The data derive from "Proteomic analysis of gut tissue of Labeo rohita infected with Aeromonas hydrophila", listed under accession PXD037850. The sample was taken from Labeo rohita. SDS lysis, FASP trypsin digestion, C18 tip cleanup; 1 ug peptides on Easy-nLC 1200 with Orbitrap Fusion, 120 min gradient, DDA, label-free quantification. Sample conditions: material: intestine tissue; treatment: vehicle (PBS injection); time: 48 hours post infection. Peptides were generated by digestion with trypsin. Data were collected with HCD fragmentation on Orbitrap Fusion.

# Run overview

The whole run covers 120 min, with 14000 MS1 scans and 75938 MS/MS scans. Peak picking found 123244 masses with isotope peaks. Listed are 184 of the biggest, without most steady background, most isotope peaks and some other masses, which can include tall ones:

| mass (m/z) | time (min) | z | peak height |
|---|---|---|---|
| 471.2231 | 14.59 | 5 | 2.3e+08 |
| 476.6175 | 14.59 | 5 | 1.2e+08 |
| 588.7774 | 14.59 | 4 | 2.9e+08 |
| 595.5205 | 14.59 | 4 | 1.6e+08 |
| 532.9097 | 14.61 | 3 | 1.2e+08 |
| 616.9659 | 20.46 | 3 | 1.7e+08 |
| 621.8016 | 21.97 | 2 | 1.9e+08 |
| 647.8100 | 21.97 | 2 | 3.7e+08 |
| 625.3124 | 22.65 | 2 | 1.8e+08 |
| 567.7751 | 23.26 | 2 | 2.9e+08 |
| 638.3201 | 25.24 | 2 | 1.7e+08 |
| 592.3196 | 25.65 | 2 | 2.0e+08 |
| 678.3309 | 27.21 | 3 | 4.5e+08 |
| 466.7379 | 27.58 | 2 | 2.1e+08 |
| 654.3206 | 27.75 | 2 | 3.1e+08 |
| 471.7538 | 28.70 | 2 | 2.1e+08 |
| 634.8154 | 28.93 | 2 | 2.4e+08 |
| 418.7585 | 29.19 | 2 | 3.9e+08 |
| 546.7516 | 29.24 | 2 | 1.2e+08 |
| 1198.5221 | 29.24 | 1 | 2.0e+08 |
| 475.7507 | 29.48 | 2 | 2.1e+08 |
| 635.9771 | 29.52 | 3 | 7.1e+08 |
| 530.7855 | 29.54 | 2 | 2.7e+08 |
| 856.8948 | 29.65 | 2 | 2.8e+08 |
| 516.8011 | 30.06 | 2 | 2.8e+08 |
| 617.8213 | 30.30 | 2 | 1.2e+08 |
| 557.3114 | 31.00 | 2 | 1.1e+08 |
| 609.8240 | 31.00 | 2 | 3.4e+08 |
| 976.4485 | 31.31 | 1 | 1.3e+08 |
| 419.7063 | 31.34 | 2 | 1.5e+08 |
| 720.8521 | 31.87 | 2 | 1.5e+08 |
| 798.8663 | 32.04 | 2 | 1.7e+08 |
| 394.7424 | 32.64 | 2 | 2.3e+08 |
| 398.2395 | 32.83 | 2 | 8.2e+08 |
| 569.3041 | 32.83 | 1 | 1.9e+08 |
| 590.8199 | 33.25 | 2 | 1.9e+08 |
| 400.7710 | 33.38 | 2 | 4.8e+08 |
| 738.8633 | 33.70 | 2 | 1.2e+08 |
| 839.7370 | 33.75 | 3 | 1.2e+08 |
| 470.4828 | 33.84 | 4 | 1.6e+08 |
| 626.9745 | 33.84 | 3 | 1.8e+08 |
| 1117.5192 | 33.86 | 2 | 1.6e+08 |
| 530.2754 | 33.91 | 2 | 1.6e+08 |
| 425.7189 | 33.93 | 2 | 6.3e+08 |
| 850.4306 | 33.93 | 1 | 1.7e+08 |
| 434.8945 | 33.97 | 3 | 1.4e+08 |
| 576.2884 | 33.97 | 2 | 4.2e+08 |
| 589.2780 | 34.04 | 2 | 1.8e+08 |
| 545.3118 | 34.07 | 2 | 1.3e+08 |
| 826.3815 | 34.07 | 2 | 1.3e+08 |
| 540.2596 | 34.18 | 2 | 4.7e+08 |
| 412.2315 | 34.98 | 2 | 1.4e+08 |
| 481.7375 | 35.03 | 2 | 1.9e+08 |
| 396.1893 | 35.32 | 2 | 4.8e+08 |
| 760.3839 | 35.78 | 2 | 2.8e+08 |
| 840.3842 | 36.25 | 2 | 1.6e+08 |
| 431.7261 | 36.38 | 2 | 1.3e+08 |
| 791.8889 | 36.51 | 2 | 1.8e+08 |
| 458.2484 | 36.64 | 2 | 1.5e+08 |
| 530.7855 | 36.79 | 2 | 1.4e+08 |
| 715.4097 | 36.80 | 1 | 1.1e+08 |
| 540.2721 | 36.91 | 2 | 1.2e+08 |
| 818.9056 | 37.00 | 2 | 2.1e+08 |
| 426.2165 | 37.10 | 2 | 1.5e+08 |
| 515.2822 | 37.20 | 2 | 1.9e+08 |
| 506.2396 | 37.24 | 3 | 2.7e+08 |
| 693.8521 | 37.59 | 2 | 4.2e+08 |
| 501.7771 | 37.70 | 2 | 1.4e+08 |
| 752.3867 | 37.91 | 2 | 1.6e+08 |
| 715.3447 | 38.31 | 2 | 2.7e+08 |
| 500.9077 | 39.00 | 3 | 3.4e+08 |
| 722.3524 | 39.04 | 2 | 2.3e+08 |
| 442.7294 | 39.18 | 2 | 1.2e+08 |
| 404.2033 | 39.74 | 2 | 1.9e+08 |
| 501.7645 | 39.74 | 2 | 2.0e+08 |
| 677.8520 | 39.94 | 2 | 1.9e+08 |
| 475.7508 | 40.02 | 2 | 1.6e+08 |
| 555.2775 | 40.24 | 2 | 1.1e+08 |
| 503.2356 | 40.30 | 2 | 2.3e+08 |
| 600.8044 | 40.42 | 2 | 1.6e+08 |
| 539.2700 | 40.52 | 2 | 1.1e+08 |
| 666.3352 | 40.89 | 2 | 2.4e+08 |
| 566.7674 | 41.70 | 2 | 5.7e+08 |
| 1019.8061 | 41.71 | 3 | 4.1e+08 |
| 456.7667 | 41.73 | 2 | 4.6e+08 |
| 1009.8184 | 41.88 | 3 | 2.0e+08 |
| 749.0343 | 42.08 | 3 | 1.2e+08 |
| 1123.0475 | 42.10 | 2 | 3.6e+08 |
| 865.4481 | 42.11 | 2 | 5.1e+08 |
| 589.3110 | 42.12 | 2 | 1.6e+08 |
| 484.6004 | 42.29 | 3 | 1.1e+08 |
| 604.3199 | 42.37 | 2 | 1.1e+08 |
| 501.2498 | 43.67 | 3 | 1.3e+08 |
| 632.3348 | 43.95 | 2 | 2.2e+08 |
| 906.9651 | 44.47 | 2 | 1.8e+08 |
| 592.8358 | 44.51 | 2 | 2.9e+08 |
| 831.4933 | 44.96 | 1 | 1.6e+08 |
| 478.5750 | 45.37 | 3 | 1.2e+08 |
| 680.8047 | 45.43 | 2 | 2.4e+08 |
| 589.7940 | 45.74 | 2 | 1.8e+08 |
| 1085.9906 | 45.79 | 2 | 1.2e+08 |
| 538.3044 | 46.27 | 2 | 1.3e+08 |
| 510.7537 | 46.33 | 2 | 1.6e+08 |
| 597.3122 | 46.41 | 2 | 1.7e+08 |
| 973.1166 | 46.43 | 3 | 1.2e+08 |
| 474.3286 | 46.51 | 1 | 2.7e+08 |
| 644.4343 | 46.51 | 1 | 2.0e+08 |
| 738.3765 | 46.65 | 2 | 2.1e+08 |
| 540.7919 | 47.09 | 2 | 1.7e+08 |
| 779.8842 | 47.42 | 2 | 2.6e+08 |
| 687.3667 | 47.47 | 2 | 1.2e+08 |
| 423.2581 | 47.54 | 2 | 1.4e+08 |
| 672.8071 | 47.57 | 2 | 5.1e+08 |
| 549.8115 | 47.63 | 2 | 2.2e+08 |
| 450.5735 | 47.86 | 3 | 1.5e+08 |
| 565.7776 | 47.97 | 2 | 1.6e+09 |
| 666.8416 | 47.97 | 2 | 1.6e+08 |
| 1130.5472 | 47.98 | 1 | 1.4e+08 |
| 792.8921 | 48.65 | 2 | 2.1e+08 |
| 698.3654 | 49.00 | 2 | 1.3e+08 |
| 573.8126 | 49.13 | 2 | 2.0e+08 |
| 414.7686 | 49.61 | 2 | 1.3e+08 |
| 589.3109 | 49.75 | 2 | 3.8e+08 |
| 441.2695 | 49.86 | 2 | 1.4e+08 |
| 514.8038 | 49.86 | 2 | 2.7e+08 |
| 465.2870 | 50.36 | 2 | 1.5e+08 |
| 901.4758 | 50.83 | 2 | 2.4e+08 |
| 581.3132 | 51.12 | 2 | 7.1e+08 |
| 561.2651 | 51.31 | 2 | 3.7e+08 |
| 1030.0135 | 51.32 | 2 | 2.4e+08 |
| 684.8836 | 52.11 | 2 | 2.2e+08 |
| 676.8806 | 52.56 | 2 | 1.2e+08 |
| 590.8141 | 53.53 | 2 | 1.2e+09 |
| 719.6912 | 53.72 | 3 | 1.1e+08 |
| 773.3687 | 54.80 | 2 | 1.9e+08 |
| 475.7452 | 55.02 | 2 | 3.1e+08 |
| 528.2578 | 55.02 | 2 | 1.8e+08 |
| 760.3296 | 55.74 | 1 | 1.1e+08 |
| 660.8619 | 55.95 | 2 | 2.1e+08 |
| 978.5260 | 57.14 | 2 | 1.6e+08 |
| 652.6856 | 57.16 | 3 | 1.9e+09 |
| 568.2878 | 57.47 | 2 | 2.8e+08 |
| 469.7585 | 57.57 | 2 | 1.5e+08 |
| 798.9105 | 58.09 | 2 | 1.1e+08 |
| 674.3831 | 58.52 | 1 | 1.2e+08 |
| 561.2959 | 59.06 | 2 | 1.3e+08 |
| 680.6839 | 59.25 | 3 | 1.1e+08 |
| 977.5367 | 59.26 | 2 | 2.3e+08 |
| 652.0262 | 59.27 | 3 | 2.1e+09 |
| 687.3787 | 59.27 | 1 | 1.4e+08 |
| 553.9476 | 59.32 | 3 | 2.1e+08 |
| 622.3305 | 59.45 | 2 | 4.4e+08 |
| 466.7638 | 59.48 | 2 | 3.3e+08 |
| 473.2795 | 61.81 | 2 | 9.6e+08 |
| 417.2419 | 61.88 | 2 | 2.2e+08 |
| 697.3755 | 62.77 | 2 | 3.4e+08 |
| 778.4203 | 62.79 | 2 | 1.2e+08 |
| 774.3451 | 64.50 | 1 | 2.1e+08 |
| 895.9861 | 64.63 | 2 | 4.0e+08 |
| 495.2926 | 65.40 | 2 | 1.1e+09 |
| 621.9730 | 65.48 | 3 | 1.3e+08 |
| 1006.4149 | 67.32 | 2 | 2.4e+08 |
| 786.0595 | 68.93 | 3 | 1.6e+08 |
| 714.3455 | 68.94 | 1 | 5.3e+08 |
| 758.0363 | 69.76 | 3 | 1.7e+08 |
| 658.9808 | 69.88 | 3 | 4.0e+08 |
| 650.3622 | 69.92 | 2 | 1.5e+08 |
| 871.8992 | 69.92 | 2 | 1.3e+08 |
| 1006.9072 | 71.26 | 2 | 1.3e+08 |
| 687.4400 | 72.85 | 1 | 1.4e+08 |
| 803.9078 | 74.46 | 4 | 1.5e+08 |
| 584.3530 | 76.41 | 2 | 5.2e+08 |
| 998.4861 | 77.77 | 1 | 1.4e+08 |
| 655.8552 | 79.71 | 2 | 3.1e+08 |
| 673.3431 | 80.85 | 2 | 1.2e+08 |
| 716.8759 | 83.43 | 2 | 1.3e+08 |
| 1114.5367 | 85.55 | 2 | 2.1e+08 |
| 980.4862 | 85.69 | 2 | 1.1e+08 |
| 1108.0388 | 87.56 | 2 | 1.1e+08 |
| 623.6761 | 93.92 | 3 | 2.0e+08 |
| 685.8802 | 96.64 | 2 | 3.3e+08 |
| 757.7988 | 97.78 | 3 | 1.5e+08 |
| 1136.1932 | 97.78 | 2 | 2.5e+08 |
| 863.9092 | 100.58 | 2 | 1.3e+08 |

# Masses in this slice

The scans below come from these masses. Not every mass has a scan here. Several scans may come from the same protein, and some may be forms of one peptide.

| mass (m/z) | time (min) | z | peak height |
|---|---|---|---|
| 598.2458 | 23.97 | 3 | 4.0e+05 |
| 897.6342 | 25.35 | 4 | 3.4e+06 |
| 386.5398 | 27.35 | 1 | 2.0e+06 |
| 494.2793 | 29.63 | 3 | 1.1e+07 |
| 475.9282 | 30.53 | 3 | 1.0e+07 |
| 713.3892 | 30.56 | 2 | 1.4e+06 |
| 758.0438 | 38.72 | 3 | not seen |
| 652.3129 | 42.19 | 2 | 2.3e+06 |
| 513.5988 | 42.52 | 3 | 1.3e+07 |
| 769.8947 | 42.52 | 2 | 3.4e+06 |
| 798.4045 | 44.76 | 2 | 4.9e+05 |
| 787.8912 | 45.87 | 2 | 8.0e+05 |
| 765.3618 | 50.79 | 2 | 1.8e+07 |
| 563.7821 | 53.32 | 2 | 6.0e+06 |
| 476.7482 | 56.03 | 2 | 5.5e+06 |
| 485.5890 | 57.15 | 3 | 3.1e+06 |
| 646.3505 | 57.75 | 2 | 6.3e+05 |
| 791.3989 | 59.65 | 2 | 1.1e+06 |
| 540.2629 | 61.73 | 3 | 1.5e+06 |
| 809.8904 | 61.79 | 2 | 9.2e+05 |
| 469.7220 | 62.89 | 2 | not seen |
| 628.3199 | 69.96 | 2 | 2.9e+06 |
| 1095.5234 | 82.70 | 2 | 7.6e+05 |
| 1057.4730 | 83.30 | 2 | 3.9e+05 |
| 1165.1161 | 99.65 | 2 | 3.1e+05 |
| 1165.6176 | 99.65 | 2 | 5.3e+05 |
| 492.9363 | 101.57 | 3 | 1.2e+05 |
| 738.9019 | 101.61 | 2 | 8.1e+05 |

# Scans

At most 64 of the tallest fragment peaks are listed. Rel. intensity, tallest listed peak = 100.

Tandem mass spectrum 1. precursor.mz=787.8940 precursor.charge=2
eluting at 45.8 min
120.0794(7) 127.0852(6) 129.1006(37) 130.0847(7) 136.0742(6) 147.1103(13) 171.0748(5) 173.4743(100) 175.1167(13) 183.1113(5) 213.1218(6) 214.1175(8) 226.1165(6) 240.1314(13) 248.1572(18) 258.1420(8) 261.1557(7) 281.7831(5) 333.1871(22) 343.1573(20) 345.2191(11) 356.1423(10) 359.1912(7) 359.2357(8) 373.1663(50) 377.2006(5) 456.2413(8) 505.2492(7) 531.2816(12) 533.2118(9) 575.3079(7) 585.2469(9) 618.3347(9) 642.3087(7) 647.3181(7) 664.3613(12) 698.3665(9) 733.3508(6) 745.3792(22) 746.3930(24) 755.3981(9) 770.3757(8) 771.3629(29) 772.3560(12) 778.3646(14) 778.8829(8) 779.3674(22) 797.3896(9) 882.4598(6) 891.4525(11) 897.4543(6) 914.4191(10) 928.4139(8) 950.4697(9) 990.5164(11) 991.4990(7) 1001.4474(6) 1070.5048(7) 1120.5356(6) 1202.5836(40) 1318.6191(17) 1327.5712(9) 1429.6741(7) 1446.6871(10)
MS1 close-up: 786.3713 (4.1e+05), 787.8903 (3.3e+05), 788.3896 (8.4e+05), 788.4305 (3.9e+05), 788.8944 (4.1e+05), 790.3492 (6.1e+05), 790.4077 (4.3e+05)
Marked peaks:
* 147.11 = y1
* 248.16 = y2
* 377.20 = y3
* 505.25 = y4
* 618.33 = y5
* 778.36 = y6
* 891.45 = y7
* 990.52 = y8
* 1202.58 = y10
* 1446.69 = y12
* 258.14 = b2
* 373.17 = b3
* 585.25 = b5
* 797.39 = b7
* 1070.50 = b9
* 129.10 = y1-18
* 130.08 = y1-17
* 359.19 = y3-18
* 240.13 = b2-18
* 356.14 = b3-17
* 778.88 = precursor-18^2
* 779.37 = precursor-17^2
First choice: KEDPDVLC[Carbamidomethyl]LQETK
Match probability: 0.99

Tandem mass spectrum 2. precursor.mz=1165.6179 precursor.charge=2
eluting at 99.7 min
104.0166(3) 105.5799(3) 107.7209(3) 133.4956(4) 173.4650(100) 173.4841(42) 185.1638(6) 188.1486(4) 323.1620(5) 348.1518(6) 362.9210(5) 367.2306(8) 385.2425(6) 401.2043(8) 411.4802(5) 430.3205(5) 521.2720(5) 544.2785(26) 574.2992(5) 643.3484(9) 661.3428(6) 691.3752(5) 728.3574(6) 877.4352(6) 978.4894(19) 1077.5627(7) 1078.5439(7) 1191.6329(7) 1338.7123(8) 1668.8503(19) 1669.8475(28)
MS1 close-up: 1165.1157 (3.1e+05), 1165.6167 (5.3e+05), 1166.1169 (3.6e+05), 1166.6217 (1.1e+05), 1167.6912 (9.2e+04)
Marked peaks:
* 544.28 = y5
* 643.35 = y6
* 877.44 = y8
* 978.49 = y9
* 1077.56 = y10
* 1668.85 = y15
* 385.24 = b4
* 661.34 = b6
* 367.23 = b4-18
* 185.16 = a2
* 348.15 = int AEF
* 691.38 = int PSFFLV
* 1669.85 = y15 13C
First choice: VITAEFPSFFLVTAYVPNASR isolated at M+1
Match probability: 0.90

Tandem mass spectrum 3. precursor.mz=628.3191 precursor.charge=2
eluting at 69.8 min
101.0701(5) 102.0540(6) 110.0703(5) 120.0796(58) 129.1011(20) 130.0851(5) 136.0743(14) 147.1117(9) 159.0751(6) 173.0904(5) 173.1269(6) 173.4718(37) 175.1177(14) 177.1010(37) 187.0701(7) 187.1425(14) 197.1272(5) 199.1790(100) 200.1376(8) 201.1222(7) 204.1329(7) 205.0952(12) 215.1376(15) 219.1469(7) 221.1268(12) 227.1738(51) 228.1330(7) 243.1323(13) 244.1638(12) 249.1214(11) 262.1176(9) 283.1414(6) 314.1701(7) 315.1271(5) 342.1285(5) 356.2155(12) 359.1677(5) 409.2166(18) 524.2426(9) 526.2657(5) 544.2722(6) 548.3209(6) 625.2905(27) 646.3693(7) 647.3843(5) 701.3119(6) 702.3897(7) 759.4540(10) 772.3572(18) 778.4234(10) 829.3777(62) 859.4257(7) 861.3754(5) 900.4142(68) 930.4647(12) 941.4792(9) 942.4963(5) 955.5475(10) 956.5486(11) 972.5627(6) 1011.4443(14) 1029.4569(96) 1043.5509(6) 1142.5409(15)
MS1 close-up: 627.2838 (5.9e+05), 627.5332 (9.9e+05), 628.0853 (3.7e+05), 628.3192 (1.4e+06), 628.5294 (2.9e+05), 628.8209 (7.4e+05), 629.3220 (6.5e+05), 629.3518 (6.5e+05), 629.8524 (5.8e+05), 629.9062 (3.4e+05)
Marked peaks:
* 175.12 = y1
* 409.22 = y3
* 524.24 = y4
* 625.29 = y5
* 772.36 = y6
* 829.38 = y7
* 900.41 = y8
* 1029.46 = y9
* 1142.54 = y10
* 227.17 = b2
* 356.22 = b3
* 1011.44 = y9-18
* 199.18 = a2
* 177.10 = int GF-28
* 205.10 = int GF
* 215.14 = int LE-28
* 221.13 = int FT-28
* 243.13 = int LE
* 249.12 = int FT
* 314.17 = int LEA
* 102.05 = imm E
* 120.08 = imm F
First choice: LLEAGFTDSFR
Match probability: 0.99

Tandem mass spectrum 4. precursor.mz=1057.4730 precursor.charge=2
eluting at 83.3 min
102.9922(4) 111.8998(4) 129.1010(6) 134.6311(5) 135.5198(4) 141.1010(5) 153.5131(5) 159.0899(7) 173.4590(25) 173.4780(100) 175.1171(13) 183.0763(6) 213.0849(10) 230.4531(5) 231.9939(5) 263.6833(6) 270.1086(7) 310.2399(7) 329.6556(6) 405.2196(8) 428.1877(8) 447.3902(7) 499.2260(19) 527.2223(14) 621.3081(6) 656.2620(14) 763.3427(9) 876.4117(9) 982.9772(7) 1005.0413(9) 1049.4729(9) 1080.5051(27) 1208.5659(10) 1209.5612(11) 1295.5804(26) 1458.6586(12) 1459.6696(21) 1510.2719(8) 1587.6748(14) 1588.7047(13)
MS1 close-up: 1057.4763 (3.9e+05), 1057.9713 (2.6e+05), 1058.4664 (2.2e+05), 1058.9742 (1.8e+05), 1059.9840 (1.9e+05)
Marked peaks:
* 175.12 = y1
* 405.22 = y3
* 763.34 = y6
* 876.41 = y7
* 1080.51 = y9
* 1208.57 = y10
* 1295.58 = y11
* 1458.66 = y12
* 1587.67 = y13
* 527.22 = b5
* 656.26 = b6
* 141.10 = a2
* 499.23 = a5
* 270.11 = int PDG
* 159.09 = imm W
* 1209.56 = y10 13C
* 1459.67 = y12 13C
First choice: APDGWEYSQGFINEDMVR
Match probability: 0.90

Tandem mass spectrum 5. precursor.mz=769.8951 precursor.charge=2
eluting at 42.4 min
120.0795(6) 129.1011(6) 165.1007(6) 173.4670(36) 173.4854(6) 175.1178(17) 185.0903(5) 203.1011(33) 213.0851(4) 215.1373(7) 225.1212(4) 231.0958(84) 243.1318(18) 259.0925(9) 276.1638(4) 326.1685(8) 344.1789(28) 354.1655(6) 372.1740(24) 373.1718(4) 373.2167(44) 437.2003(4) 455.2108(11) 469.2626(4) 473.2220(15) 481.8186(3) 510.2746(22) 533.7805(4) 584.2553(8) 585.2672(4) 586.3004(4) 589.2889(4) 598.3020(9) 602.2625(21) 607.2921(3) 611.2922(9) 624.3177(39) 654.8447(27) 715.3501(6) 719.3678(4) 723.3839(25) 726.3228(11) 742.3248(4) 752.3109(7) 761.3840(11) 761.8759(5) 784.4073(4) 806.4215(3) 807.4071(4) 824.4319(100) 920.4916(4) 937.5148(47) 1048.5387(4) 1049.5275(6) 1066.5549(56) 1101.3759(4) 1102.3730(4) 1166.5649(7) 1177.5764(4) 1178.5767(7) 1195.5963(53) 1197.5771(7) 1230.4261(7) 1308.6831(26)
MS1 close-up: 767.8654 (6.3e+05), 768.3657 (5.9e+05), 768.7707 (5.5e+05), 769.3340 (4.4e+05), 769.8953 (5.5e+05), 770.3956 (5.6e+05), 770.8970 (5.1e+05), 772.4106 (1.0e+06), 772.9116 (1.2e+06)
Marked peaks:
* 175.12 = y1
* 276.16 = y2
* 373.22 = y3
* 510.27 = y4
* 624.32 = y5
* 723.38 = y6
* 824.43 = y7
* 937.51 = y8
* 469.26 = y8^2
* 1066.55 = y9
* 533.78 = y9^2
* 1195.60 = y10
* 598.30 = y10^2
* 1308.68 = y11
* 654.84 = y11^2
* 719.37 = y12^2
* 231.10 = b2
* 344.18 = b3
* 473.22 = b4
* 602.26 = b5
* 715.35 = b6
* 1166.56 = b10
* 607.29 = y5-17
* 806.42 = y7-18
* 807.41 = y7-17
* 920.49 = y8-17
* 1048.54 = y9-18
* 1049.53 = y9-17
* 1178.58 = y10-17
* 213.09 = b2-18
* 326.17 = b3-18
* 455.21 = b4-18
* 584.26 = b5-18
* 203.10 = a2
* 215.14 = int IT
* 225.12 = int EL-18
* 243.13 = int EL
* 259.09 = int EE
* 354.17 = int ELE-18
* 372.17 = int ELE
First choice: TELEEITVNHPTR
Match probability: 0.99

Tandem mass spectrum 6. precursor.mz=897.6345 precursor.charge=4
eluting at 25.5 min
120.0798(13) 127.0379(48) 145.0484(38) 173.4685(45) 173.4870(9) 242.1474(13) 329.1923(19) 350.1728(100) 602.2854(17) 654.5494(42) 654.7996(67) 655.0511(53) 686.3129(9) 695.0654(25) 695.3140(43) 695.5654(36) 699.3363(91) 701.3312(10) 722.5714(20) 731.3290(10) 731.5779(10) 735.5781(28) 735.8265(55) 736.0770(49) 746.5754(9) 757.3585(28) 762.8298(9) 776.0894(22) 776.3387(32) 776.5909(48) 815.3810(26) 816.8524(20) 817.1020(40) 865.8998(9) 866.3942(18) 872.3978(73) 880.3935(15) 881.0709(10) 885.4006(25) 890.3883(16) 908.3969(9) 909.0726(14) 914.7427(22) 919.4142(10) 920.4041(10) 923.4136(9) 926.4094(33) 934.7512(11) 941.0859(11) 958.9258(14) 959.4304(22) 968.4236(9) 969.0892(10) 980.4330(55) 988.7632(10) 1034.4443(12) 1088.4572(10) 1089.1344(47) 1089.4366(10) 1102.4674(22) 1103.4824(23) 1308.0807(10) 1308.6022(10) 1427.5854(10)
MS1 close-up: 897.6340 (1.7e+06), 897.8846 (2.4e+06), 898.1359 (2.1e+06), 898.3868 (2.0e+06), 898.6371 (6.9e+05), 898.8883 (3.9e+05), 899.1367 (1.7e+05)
Marked peaks: none
First choice: unassigned

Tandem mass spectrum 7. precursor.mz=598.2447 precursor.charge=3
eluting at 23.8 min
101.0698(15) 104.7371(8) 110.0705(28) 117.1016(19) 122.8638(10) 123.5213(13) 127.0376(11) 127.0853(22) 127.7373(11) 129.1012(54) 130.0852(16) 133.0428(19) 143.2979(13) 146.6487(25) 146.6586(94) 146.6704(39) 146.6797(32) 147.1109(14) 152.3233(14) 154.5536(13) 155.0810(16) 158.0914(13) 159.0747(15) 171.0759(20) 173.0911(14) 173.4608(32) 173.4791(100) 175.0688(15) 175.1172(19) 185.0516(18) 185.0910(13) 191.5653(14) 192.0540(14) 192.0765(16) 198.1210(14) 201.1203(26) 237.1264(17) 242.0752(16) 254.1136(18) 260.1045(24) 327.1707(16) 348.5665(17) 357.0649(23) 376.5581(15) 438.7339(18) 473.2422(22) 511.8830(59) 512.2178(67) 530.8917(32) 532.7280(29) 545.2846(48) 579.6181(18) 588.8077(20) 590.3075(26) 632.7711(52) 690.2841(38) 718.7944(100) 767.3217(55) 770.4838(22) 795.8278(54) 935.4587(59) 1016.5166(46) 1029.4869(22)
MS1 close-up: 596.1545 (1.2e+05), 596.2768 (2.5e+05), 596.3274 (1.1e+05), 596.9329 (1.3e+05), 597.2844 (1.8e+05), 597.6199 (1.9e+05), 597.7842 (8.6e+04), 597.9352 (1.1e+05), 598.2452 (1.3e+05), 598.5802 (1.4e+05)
Marked peaks:
* 175.12 = y1
* 532.73 = y9^2
* 632.77 = y11^2
* 690.28 = y12^2
* 718.79 = y13^2
* 767.32 = y14^2
* 511.88 = y14^3
* 795.83 = y15^2
* 530.89 = y15^3
* 158.09 = y1-17
* 242.08 = b3-18
* 175.07 = a2
* 512.22 = y14^3 13C
First choice: DSGPGDAEERESEGSDR
Match probability: 0.90

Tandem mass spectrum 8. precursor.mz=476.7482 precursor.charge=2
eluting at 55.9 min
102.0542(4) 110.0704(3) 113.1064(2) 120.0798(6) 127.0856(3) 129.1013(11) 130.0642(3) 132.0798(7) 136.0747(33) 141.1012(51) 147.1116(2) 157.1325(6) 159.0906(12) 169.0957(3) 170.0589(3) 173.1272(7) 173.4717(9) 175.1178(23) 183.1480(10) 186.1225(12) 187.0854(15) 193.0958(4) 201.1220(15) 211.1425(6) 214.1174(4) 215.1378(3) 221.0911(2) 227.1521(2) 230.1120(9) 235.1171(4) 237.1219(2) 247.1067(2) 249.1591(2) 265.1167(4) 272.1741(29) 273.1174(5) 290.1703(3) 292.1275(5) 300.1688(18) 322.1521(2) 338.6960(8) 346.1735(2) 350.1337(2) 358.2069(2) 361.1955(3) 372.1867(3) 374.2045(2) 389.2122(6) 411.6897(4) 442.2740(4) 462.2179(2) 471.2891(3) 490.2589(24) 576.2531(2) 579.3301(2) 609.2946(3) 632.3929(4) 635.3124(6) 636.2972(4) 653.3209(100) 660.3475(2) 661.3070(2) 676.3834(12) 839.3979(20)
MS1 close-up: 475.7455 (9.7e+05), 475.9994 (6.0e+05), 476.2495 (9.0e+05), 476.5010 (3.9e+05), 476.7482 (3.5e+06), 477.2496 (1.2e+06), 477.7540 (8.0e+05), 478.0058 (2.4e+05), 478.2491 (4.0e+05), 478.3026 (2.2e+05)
Marked peaks:
* 175.12 = y1
* 389.21 = y3
* 490.26 = y4
* 653.32 = y5
* 839.40 = y6
* 300.17 = b2
* 273.12 = y2-17
* 372.19 = y3-17
* 237.12 = y4-17^2
* 635.31 = y5-18
* 636.30 = y5-17
* 411.69 = y6-17^2
* 272.17 = a2
* 173.13 = int TV-28
* 201.12 = int TV
* 247.11 = int YT-18
* 265.12 = int YT
* 136.07 = imm Y
* 159.09 = imm W
First choice: LWYTVDR
Match probability: 0.98

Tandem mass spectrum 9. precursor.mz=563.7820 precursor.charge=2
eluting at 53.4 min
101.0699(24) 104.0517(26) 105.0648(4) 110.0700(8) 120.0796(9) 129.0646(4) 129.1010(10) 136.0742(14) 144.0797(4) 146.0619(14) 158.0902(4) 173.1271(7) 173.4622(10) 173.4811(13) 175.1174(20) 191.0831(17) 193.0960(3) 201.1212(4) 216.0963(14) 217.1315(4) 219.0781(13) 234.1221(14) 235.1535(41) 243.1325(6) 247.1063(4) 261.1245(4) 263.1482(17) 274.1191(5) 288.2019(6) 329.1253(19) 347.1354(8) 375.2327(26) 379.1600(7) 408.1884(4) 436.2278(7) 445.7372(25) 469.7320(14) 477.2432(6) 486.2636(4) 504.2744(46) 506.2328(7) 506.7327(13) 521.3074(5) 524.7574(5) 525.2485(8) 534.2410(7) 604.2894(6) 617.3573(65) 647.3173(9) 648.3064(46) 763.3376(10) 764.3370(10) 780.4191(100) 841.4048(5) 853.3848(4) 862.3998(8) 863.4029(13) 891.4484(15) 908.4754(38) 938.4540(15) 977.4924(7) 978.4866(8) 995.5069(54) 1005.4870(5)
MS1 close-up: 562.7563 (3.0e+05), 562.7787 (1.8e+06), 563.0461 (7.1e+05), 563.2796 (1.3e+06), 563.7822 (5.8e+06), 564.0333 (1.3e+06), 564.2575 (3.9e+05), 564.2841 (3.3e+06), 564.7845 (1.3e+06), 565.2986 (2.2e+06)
Marked peaks:
* 175.12 = y1
* 288.20 = y2
* 375.23 = y3
* 504.27 = y4
* 617.36 = y5
* 780.42 = y6
* 908.48 = y7
* 995.51 = y8
* 219.08 = b2
* 347.14 = b3
* 158.09 = y1-17
* 486.26 = y4-18
* 891.45 = y7-17
* 445.74 = y7-18^2
* 977.49 = y8-18
* 978.49 = y8-17
* 329.13 = b3-18
* 191.08 = a2
* 173.13 = int SL-28
* 201.12 = int SL
* 216.10 = int SQ
* 243.13 = int LE
* 379.16 = int SQY
* 101.07 = imm Q
* 104.05 = imm M
* 136.07 = imm Y
First choice: MSQYLESLR
Match probability: 0.99

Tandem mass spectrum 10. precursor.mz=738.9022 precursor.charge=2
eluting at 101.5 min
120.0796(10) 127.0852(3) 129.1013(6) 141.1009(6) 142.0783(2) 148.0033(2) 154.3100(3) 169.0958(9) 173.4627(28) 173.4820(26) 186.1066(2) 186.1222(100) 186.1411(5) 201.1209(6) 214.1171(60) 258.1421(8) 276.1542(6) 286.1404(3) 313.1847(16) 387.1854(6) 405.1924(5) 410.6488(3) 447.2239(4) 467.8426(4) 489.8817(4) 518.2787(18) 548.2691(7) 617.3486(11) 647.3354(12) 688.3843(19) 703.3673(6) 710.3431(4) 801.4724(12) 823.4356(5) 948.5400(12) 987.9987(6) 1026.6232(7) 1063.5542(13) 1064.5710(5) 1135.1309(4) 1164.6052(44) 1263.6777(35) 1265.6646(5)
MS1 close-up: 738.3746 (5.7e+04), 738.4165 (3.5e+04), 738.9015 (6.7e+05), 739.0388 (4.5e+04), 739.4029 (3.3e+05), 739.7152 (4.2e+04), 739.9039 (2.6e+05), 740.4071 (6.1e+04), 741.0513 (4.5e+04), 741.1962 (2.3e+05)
Marked peaks:
* 276.15 = y2
* 405.19 = y3
* 518.28 = y4
* 617.35 = y5
* 688.38 = y6
* 801.47 = y7
* 948.54 = y8
* 1063.55 = y9
* 1164.61 = y10
* 1263.68 = y11
* 214.12 = b2
* 313.18 = b3
* 129.10 = y1-18
* 258.14 = y2-18
* 387.19 = y3-18
* 186.12 = a2
* 201.12 = int VT
* 447.22 = int DFLA
* 120.08 = imm F
First choice: NVVTDFLAVLEEK
Match probability: 0.99

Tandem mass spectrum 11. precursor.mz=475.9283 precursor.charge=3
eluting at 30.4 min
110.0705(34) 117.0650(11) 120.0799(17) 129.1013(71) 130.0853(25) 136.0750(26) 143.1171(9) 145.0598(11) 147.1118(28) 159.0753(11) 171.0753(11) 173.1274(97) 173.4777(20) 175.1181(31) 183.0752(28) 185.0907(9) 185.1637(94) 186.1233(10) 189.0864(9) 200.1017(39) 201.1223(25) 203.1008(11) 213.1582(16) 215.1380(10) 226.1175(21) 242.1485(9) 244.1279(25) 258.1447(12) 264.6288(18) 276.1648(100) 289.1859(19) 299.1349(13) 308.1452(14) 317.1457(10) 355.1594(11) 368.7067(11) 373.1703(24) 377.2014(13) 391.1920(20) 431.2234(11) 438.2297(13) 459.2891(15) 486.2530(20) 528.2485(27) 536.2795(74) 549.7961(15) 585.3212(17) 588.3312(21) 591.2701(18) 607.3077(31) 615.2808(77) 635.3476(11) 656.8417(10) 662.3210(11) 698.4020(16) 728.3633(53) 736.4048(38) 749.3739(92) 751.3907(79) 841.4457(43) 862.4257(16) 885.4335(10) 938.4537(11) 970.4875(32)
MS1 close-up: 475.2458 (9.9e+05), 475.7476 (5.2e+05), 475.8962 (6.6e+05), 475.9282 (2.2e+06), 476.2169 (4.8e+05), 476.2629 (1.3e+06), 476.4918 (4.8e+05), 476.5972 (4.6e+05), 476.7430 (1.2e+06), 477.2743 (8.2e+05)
Marked peaks:
* 175.12 = y1
* 276.16 = y2
* 391.19 = y3
* 528.25 = y4
* 264.63 = y4^2
* 615.28 = y5
* 308.15 = y5^2
* 728.36 = y6
* 841.45 = y7
* 970.49 = y8
* 549.80 = y9^2
* 607.31 = y10^2
* 656.84 = y11^2
* 438.23 = y11^3
* 213.16 = b2
* 585.32 = b5
* 698.40 = b6
* 299.13 = y5-18^2
* 185.16 = a2
* 355.16 = int DKE-18
* 373.17 = int DKE
* 486.25 = int DKEI
* 110.07 = imm H
First choice: LVDKEIISHDTR
Match probability: 0.99

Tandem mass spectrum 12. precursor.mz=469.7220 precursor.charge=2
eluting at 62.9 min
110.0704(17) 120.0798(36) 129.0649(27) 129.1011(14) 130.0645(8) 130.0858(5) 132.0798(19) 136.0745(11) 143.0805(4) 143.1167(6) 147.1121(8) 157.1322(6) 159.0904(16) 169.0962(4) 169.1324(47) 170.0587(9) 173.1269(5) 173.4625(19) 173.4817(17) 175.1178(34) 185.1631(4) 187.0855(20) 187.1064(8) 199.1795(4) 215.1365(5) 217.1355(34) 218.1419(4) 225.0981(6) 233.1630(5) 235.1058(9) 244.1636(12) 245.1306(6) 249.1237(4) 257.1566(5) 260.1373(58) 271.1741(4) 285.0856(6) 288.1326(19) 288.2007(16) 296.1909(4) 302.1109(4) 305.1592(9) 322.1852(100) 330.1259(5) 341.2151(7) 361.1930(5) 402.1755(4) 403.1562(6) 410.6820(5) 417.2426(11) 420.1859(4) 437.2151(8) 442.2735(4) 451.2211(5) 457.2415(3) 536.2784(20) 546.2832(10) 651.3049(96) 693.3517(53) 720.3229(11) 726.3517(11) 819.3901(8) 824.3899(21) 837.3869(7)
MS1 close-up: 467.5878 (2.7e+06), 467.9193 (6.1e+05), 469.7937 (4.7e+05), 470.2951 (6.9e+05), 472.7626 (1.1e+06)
Marked peaks:
* 175.12 = y1
* 322.19 = y2
* 437.22 = y3
* 536.28 = y4
* 651.30 = y5
* 837.39 = y6
* 288.13 = b2
* 403.16 = b3
* 305.16 = y2-17
* 420.19 = y3-17
* 410.68 = y6-17^2
* 260.14 = a2
* 302.11 = int WD
* 330.13 = int DVD
* 120.08 = imm F
* 159.09 = imm W
First choice: TWDVDFR
Match probability: 0.99
Probable second peptide in the scan: LMFEELR/2 at m/z 469.24, with b2 245.13, y2 288.20, y3 417.24, y4 546.28, y5 693.35, y6 824.39

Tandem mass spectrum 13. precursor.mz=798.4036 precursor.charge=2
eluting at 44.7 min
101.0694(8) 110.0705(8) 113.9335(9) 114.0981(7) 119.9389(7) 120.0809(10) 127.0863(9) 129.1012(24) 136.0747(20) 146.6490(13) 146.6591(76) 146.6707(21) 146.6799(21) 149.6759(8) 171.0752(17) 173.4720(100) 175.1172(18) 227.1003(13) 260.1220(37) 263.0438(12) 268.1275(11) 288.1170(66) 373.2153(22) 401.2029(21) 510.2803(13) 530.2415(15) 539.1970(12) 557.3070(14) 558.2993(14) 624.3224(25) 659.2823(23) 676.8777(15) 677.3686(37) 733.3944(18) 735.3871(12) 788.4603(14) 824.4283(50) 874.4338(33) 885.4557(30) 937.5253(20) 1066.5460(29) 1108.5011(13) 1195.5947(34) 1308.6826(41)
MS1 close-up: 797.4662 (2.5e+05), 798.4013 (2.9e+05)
Compared with scan 5, this peptide measures about 57.02 Da heavier. The peaks in common include scan 5's y3, y4, y5, y7, y8, y9, y10 and y11. Shifted by that mass: scan 5's b2 to 288.12, b3 to 401.20, b4 to 530.24, b5 to 659.28.
Marked peaks:
* 175.12 = y1
* 373.22 = y3
* 510.28 = y4
* 624.32 = y5
* 824.43 = y7
* 937.53 = y8
* 1066.55 = y9
* 1195.59 = y10
* 1308.68 = y11
* 288.12 = b2
* 401.20 = b3
* 530.24 = b4
* 659.28 = b5
* 260.12 = a2
* 110.07 = imm H
First choice: [Carbamidomethyl]-TELEEITVNHPTR
Match probability: 0.55
Other possibilities: TE[Carbamidomethyl]LEEITVNHPTR 0.20
Localization is not certain.

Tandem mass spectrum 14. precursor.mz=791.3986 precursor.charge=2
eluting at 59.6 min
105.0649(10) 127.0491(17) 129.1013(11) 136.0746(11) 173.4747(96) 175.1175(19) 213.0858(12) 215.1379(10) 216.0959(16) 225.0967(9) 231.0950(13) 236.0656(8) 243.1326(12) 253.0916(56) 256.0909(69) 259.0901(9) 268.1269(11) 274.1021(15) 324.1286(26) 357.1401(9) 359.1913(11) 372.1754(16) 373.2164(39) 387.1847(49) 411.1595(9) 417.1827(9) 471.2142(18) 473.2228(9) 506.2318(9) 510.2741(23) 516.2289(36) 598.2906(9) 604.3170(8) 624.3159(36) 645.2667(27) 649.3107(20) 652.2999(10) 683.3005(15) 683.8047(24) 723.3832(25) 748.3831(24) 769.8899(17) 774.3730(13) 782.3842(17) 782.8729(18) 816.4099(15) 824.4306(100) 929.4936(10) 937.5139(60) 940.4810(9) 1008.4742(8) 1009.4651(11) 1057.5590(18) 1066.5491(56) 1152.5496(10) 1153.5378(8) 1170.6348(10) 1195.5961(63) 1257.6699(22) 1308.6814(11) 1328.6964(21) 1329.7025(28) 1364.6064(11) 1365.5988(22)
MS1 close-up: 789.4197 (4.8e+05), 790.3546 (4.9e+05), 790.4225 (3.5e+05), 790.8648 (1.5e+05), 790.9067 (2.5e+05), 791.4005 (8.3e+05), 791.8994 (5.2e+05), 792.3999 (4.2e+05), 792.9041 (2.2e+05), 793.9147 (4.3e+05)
Compared with scan 5, the neutral mass is about 43.01 Da heavier. Recurring here: scan 5's y4, y5, y6, y7, y8, y9, y10 and y11. Moved by the same mass: that scan's b2 to 274.10, b3 to 387.18, b4 to 516.23, b5 to 645.27.
Marked peaks:
* 175.12 = y1
* 373.22 = y3
* 510.27 = y4
* 624.32 = y5
* 723.38 = y6
* 824.43 = y7
* 937.51 = y8
* 1066.55 = y9
* 1195.60 = y10
* 1308.68 = y11
* 274.10 = b2
* 387.18 = b3
* 516.23 = b4
* 645.27 = b5
* 256.09 = b2-18
* 359.19 = a3
* 782.38 = precursor-18^2
* 782.87 = precursor-17^2
* 215.14 = int IT
* 231.10 = int EE-28
* 243.13 = int EL
* 259.09 = int EE
* 372.18 = int ELE
* 473.22 = int EEIT
First choice: [Carbamyl]-TELEEITVNHPTR
Match probability: 0.90

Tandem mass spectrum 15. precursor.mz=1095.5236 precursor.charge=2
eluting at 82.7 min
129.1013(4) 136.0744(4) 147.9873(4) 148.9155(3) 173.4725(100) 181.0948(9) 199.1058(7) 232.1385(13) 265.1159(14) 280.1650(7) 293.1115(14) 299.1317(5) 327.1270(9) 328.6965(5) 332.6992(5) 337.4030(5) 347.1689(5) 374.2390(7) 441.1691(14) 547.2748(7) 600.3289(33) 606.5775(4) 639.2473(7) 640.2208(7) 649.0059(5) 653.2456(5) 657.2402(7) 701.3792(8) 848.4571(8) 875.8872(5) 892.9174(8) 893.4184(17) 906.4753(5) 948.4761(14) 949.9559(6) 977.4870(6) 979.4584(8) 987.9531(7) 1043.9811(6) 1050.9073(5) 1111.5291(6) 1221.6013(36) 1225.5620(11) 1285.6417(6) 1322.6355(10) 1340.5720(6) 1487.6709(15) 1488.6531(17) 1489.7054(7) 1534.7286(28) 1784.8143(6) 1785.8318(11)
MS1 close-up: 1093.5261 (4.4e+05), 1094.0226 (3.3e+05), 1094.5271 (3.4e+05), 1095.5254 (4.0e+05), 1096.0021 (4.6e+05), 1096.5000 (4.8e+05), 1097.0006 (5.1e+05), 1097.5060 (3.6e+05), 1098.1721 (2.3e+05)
Marked peaks:
* 232.14 = y2
* 347.17 = y3
* 547.27 = y5
* 948.48 = y9
* 1111.53 = y10
* 1225.56 = y11
* 1340.57 = y12
* 1487.67 = y13
* 1784.81 = y16
* 892.92 = y16^2
* 293.11 = b2
* 265.12 = a2
* 136.07 = imm Y
* 893.42 = y16^2 13C
* 1785.83 = y16 13C
First choice: EYIPTVFDNYSSQVTVDGR
Match probability: 0.99
Probable second peptide in the scan: DTPDNNPDTPFEFTPENLK/2 at m/z 1096.00, with y3 374.24, y5 600.33, b6 657.24, y6 701.38, y8 977.49, y10 1221.60, y13 1534.73

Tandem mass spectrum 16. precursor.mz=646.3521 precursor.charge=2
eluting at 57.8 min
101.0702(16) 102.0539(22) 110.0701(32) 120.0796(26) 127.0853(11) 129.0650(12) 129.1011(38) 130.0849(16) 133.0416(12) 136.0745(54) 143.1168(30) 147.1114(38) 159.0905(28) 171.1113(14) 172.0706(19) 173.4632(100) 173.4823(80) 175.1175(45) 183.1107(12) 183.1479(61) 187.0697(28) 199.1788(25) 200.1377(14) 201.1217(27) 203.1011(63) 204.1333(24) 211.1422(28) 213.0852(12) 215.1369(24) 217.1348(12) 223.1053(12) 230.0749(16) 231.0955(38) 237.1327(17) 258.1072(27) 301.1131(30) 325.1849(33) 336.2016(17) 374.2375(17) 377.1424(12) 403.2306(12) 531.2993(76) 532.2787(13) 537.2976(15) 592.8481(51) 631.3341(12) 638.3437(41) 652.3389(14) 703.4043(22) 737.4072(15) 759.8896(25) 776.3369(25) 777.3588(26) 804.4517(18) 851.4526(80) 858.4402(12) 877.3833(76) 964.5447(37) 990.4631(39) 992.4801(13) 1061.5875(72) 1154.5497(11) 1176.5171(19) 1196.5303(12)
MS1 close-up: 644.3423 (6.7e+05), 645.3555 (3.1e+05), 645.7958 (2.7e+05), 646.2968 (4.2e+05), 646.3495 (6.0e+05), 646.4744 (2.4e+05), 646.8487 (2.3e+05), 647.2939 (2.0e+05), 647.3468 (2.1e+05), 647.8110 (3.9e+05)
Marked peaks:
* 147.11 = y1
* 204.13 = y2
* 374.24 = y4
* 537.30 = y5
* 638.34 = y6
* 737.41 = y7
* 851.45 = y8
* 964.54 = y9
* 1061.59 = y10
* 531.30 = y10^2
* 231.10 = b2
* 129.10 = y1-18
* 130.08 = y1-17
* 213.09 = b2-18
* 203.10 = a2
* 325.18 = int PLN
* 102.05 = imm E
* 136.07 = imm Y
First choice: TEPLNVTYGIGK
Match probability: 0.90

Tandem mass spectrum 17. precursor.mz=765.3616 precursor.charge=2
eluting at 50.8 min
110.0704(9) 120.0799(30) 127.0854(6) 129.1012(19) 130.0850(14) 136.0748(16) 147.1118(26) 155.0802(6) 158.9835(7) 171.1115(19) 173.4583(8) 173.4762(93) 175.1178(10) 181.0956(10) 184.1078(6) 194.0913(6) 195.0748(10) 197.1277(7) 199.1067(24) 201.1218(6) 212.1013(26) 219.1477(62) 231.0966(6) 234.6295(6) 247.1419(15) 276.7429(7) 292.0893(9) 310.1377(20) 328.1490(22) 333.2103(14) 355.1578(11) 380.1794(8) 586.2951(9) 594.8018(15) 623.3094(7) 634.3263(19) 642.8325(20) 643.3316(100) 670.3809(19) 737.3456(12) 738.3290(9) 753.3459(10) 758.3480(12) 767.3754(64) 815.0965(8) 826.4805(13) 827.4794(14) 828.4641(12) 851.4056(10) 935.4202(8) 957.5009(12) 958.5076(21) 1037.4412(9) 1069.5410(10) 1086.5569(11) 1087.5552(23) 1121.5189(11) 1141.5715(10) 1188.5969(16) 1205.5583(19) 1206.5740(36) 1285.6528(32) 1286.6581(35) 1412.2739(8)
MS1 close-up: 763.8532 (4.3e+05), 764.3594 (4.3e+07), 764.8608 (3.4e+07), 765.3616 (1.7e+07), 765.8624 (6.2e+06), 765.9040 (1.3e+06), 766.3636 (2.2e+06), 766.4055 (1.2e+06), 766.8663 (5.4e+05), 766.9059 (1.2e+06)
Marked peaks: none
First choice: no peptide assigned

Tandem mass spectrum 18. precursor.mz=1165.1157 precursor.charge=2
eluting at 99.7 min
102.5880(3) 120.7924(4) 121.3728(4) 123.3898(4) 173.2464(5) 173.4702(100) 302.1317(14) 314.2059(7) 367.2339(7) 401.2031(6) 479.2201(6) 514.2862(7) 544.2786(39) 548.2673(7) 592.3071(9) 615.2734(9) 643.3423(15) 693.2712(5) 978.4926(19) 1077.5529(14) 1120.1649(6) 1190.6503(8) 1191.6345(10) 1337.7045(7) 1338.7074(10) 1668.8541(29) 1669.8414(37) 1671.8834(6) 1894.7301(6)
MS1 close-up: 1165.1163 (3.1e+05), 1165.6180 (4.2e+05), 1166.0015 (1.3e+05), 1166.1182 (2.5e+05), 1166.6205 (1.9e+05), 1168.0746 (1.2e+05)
Marked peaks:
* 544.28 = y5
* 643.34 = y6
* 978.49 = y9
* 1077.55 = y10
* 1190.65 = y11
* 1337.70 = y12
* 1668.85 = y15
* 314.21 = b3
* 514.29 = b5
* 367.23 = b4-18
* 302.13 = int TAE
* 592.31 = int PSFFL
* 1338.71 = y12 13C
First choice: VITAEFPSFFLVTAYVPNASR
Match probability: 0.90

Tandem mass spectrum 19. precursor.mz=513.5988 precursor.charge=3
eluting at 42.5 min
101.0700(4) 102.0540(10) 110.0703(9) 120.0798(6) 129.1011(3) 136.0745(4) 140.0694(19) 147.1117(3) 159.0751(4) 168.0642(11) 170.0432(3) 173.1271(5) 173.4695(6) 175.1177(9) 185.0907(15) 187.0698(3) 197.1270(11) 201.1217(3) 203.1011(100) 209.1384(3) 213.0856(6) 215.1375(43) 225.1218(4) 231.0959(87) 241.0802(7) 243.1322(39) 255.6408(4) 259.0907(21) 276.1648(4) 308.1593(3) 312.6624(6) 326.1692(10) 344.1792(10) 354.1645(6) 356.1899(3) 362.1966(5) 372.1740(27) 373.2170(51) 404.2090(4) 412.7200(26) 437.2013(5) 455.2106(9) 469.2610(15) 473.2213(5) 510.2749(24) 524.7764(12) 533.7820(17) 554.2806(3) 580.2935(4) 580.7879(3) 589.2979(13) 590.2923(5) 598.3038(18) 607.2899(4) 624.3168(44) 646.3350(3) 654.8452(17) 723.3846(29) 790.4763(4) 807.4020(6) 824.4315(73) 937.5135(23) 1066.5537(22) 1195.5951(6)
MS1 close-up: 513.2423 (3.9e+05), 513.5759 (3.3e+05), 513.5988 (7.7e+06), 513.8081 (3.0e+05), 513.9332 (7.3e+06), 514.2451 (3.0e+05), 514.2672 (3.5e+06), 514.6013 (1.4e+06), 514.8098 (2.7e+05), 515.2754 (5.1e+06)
Same neutral mass as scan 5, at another charge and at about the same time. Recurring here: scan 5's y7, y8, y8^2, y9, y9^2, y10, y10^2 and y11^2.
Marked peaks:
* 175.12 = y1
* 276.16 = y2
* 373.22 = y3
* 510.27 = y4
* 255.64 = y4^2
* 624.32 = y5
* 312.66 = y5^2
* 723.38 = y6
* 362.20 = y6^2
* 824.43 = y7
* 412.72 = y7^2
* 937.51 = y8
* 469.26 = y8^2
* 1066.55 = y9
* 533.78 = y9^2
* 1195.60 = y10
* 598.30 = y10^2
* 654.85 = y11^2
* 231.10 = b2
* 344.18 = b3
* 473.22 = b4
* 356.19 = y3-17
* 607.29 = y5-17
* 807.40 = y7-17
* 404.21 = y7-17^2
* 524.78 = y9-18^2
* 589.30 = y10-18^2
* 646.34 = y11-17^2
* 213.09 = b2-18
* 326.17 = b3-18
* 455.21 = b4-18
* 203.10 = a2
* 173.13 = int TV-28
* 197.13 = int IT-18
* 201.12 = int TV
* 215.14 = int IT
* 225.12 = int EL-18
* 241.08 = int EE-18
* 243.13 = int EL
* 259.09 = int EE
* 354.16 = int ELE-18
* 372.17 = int ELE
* 102.05 = imm E
* 110.07 = imm H
First choice: TELEEITVNHPTR
Match probability: 0.99

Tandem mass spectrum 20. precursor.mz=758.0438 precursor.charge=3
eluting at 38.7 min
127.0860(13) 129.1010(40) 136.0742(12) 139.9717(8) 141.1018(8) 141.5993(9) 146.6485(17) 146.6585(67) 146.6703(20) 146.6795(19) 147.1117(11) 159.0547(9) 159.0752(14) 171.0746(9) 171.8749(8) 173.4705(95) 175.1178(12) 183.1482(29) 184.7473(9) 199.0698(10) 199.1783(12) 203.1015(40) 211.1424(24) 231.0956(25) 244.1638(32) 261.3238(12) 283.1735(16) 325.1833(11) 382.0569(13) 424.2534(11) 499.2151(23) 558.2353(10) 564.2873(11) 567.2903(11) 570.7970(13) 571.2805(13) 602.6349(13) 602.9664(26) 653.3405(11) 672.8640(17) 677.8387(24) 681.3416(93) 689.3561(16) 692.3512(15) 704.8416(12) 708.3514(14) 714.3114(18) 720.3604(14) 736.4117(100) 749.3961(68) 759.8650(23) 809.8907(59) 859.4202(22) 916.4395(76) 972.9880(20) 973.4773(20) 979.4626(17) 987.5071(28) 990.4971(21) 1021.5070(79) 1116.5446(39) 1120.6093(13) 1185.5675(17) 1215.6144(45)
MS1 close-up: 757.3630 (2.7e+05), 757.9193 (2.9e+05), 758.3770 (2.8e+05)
Marked peaks:
* 175.12 = y1
* 677.84 = y12^2
* 809.89 = y14^2
* 859.42 = y15^2
* 916.44 = y16^2
* 972.99 = y17^2
* 1021.51 = y18^2
* 681.34 = y18^3
* 231.10 = b2
* 203.10 = a2
* 325.18 = int PLN
* 424.25 = int PLNV
* 136.07 = imm Y
First choice: TEPLNVTYGIGKEEHDKEGR
Match probability: 0.90

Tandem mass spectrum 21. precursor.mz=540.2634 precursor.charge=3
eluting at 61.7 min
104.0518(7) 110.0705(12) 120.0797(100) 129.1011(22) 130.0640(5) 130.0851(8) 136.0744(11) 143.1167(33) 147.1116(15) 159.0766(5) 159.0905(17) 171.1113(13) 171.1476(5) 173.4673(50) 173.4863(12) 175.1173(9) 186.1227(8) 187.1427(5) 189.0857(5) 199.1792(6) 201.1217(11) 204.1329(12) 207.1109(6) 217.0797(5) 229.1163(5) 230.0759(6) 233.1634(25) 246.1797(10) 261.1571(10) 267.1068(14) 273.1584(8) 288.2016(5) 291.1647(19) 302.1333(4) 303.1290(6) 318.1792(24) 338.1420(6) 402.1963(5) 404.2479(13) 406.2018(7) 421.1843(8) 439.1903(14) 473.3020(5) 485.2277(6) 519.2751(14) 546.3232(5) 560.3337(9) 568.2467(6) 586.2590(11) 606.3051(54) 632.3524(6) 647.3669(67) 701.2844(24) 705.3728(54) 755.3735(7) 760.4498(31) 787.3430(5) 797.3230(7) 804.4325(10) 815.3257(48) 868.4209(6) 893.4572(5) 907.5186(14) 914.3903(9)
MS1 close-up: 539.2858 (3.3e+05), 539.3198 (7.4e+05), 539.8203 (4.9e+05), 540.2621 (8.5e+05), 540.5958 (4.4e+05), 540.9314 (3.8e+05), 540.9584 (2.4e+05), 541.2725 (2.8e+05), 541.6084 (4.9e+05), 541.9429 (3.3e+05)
Marked peaks:
* 147.11 = y1
* 204.13 = y2
* 291.16 = y3
* 404.25 = y4
* 519.28 = y5
* 606.31 = y6
* 705.37 = y7
* 267.11 = b2
* 338.14 = b3
* 439.19 = b4
* 586.26 = b5
* 701.28 = b6
* 815.33 = b7
* 914.39 = b8
* 129.10 = y1-18
* 130.09 = y1-17
* 186.12 = y2-18
* 421.18 = b4-18
* 568.25 = b5-18
* 797.32 = b7-18
* 201.12 = int LS
* 229.12 = int DL
* 230.08 = int DN
* 302.13 = int EAT
* 110.07 = imm H
* 120.08 = imm F
First choice: HEATFDNVVSDLSGK
Match probability: 0.99
Probable second peptide in the scan: GLFLSSGAVVK/2 at m/z 539.32, with b2 171.11, y2 246.18, b3 318.18, y5 473.30, y6 560.33, y7 647.37, y8 760.45, y9 907.52

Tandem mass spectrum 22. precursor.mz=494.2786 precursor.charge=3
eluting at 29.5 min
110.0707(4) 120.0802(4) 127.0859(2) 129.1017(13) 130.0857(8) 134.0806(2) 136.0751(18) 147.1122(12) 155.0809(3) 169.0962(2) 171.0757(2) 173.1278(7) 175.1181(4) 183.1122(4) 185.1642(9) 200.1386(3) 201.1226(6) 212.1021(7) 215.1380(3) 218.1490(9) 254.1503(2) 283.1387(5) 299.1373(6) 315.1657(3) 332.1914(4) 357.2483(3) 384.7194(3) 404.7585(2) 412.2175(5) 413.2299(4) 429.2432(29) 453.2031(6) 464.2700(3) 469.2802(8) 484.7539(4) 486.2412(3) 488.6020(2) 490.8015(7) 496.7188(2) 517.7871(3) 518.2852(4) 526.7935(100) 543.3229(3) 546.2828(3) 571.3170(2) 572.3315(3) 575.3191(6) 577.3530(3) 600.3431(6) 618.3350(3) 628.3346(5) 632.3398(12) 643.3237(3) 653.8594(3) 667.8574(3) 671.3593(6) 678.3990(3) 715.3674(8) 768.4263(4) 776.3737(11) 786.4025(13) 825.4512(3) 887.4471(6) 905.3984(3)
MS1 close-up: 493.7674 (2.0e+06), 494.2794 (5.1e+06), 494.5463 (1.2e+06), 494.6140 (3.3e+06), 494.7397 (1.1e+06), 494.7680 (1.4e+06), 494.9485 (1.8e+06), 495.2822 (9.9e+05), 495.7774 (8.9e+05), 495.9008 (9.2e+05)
Marked peaks:
* 147.11 = y1
* 218.15 = y2
* 332.19 = y3
* 429.24 = y4
* 786.40 = y7
* 887.45 = y8
* 404.76 = b7^2
* 469.28 = b8^2
* 526.79 = b9^2
* 575.32 = b10^2
* 632.34 = b11^2
* 667.86 = b12^2
* 129.10 = y1-18
* 130.09 = y1-17
* 200.14 = y2-18
* 201.12 = y2-17
* 315.17 = y3-17
* 412.22 = y4-17
* 653.86 = y12-18^2
* 464.27 = b4-17
* 577.35 = b5-17
* 678.40 = b6-17
* 517.79 = b9-18^2
* 518.29 = b9-17^2
* 488.60 = precursor-17^3
* 169.10 = int PA
* 212.10 = int PN
* 215.14 = int IT
* 283.14 = int PNA
First choice: RRPAITLEDPNAK
Match probability: 0.99

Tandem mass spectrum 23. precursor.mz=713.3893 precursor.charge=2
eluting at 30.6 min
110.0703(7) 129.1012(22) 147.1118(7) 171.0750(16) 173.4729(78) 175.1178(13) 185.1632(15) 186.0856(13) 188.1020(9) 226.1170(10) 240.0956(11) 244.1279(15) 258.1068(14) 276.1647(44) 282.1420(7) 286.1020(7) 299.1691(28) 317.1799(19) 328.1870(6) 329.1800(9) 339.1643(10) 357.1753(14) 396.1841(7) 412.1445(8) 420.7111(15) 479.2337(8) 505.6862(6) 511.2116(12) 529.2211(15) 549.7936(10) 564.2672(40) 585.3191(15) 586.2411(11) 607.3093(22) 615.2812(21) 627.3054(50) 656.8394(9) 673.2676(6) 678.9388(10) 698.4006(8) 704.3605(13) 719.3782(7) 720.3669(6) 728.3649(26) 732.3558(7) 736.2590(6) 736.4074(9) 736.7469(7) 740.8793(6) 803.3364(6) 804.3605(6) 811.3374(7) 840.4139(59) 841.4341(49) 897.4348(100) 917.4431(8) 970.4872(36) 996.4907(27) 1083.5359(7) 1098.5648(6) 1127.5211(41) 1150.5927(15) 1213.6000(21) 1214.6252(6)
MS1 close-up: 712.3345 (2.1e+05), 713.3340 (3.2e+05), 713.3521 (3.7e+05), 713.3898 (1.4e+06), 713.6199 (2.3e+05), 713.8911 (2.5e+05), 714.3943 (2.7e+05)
The same neutral mass as scan 11, in a different charge state and at about the same time. The peaks in common include scan 11's y2, y5, y6, y7, y8, y9^2, y10^2 and y11^2.
Marked peaks:
* 175.12 = y1
* 276.16 = y2
* 615.28 = y5
* 728.36 = y6
* 841.43 = y7
* 970.49 = y8
* 1098.56 = y9
* 549.79 = y9^2
* 1213.60 = y10
* 607.31 = y10^2
* 656.84 = y11^2
* 328.19 = b3
* 585.32 = b5
* 698.40 = b6
* 1150.59 = b10
* 185.16 = a2
* 110.07 = imm H
First choice: LVDKEIISHDTR
Match probability: 0.99

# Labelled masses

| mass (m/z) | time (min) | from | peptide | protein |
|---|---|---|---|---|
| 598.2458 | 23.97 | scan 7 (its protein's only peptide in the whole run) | DSGPGDAEERESEGSDR | DNA-directed RNA polymerase II subunit RPB1 (A0ABQ8LDE8) (rests on one peptide) |
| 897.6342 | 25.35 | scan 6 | unassigned | - |
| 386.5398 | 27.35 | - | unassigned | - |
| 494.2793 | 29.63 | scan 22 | RRPAITLEDPNAK | NADH-cytochrome b5 reductase (A0A498MRR5) |
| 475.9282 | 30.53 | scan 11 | LVDKEIISHDTR | NADH-cytochrome b5 reductase (A0A498MRR5) |
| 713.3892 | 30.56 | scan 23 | LVDKEIISHDTR | NADH-cytochrome b5 reductase (A0A498MRR5) |
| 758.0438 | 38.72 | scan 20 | TEPLNVTYGIGKEEHDKEGR | DNA-(Apurinic or apyrimidinic site) endonuclease (A0ABQ8MRV7) |
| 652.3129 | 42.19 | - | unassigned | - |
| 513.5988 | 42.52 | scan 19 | TELEEITVNHPTR | NADH-cytochrome b5 reductase (A0A498MRR5) |
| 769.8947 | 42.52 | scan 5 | TELEEITVNHPTR | NADH-cytochrome b5 reductase (A0A498MRR5) |
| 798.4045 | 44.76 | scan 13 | [Carbamidomethyl]-TELEEITVNHPTR (uncertain) | NADH-cytochrome b5 reductase (A0A498MRR5), if the peptide is right |
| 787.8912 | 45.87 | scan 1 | KEDPDVLC[Carbamidomethyl]LQETK | DNA-(Apurinic or apyrimidinic site) endonuclease (A0ABQ8MRV7) |
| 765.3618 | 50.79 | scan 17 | unassigned | - |
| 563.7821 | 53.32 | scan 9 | MSQYLESLR | NADH-cytochrome b5 reductase (A0A498MRR5) |
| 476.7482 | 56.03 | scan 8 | LWYTVDR | NADH-cytochrome b5 reductase (A0A498MRR5) |
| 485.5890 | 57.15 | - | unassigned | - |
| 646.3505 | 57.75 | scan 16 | TEPLNVTYGIGK | DNA-(Apurinic or apyrimidinic site) endonuclease (A0ABQ8MRV7) |
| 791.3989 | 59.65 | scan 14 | [Carbamyl]-TELEEITVNHPTR | NADH-cytochrome b5 reductase (A0A498MRR5) |
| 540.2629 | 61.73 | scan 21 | HEATFDNVVSDLSGK | Receptor expression-enhancing protein (A0A498NPR9) |
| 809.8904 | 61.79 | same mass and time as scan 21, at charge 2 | HEATFDNVVSDLSGK | Receptor expression-enhancing protein (A0A498NPR9) |
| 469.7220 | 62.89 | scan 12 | TWDVDFR | DNA-(Apurinic or apyrimidinic site) endonuclease (A0ABQ8MRV7) |
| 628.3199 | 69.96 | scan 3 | LLEAGFTDSFR | DNA-(Apurinic or apyrimidinic site) endonuclease (A0ABQ8MRV7) |
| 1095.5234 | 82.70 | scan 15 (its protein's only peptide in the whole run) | EYIPTVFDNYSSQVTVDGR | Rho-related GTP-binding protein RhoG (A0ABQ8LKP8) (rests on one peptide) |
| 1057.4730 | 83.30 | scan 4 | APDGWEYSQGFINEDMVR | NADH-cytochrome b5 reductase (A0A498MRR5) |
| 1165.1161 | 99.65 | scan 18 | VITAEFPSFFLVTAYVPNASR | DNA-(Apurinic or apyrimidinic site) endonuclease (A0ABQ8MRV7) |
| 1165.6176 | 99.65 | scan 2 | VITAEFPSFFLVTAYVPNASR isolated at M+1 | DNA-(Apurinic or apyrimidinic site) endonuclease (A0ABQ8MRV7) |
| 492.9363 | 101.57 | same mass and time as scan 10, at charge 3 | NVVTDFLAVLEEK | Receptor expression-enhancing protein (A0A498NPR9) |
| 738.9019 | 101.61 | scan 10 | NVVTDFLAVLEEK | Receptor expression-enhancing protein (A0A498NPR9) |

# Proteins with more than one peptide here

- Scans 1, 2, 3, 12, 16, 18 and 20: 6 peptides of DNA-(Apurinic or apyrimidinic site) endonuclease (H4Q32_021898, A0ABQ8MRV7). These scans cover residues 79-91, 130-170, 180-186 and 236-246 of its 310 residues.
- Scans 4, 5, 8, 9, 11, 14, 19, 22 and 23: 6 peptides of NADH-cytochrome b5 reductase (ROHU_025578, A0A498MRR5). These scans cover residues 31-43, 48-59, 128-136, 221-233 and 236-260 of its 302 residues. Scan 13 may belong here too.
- Scans 10 and 21: 2 peptides of Receptor expression-enhancing protein (ROHU_015478, A0A498NPR9). These scans cover residues 17-29 and 148-162 of its 181 residues.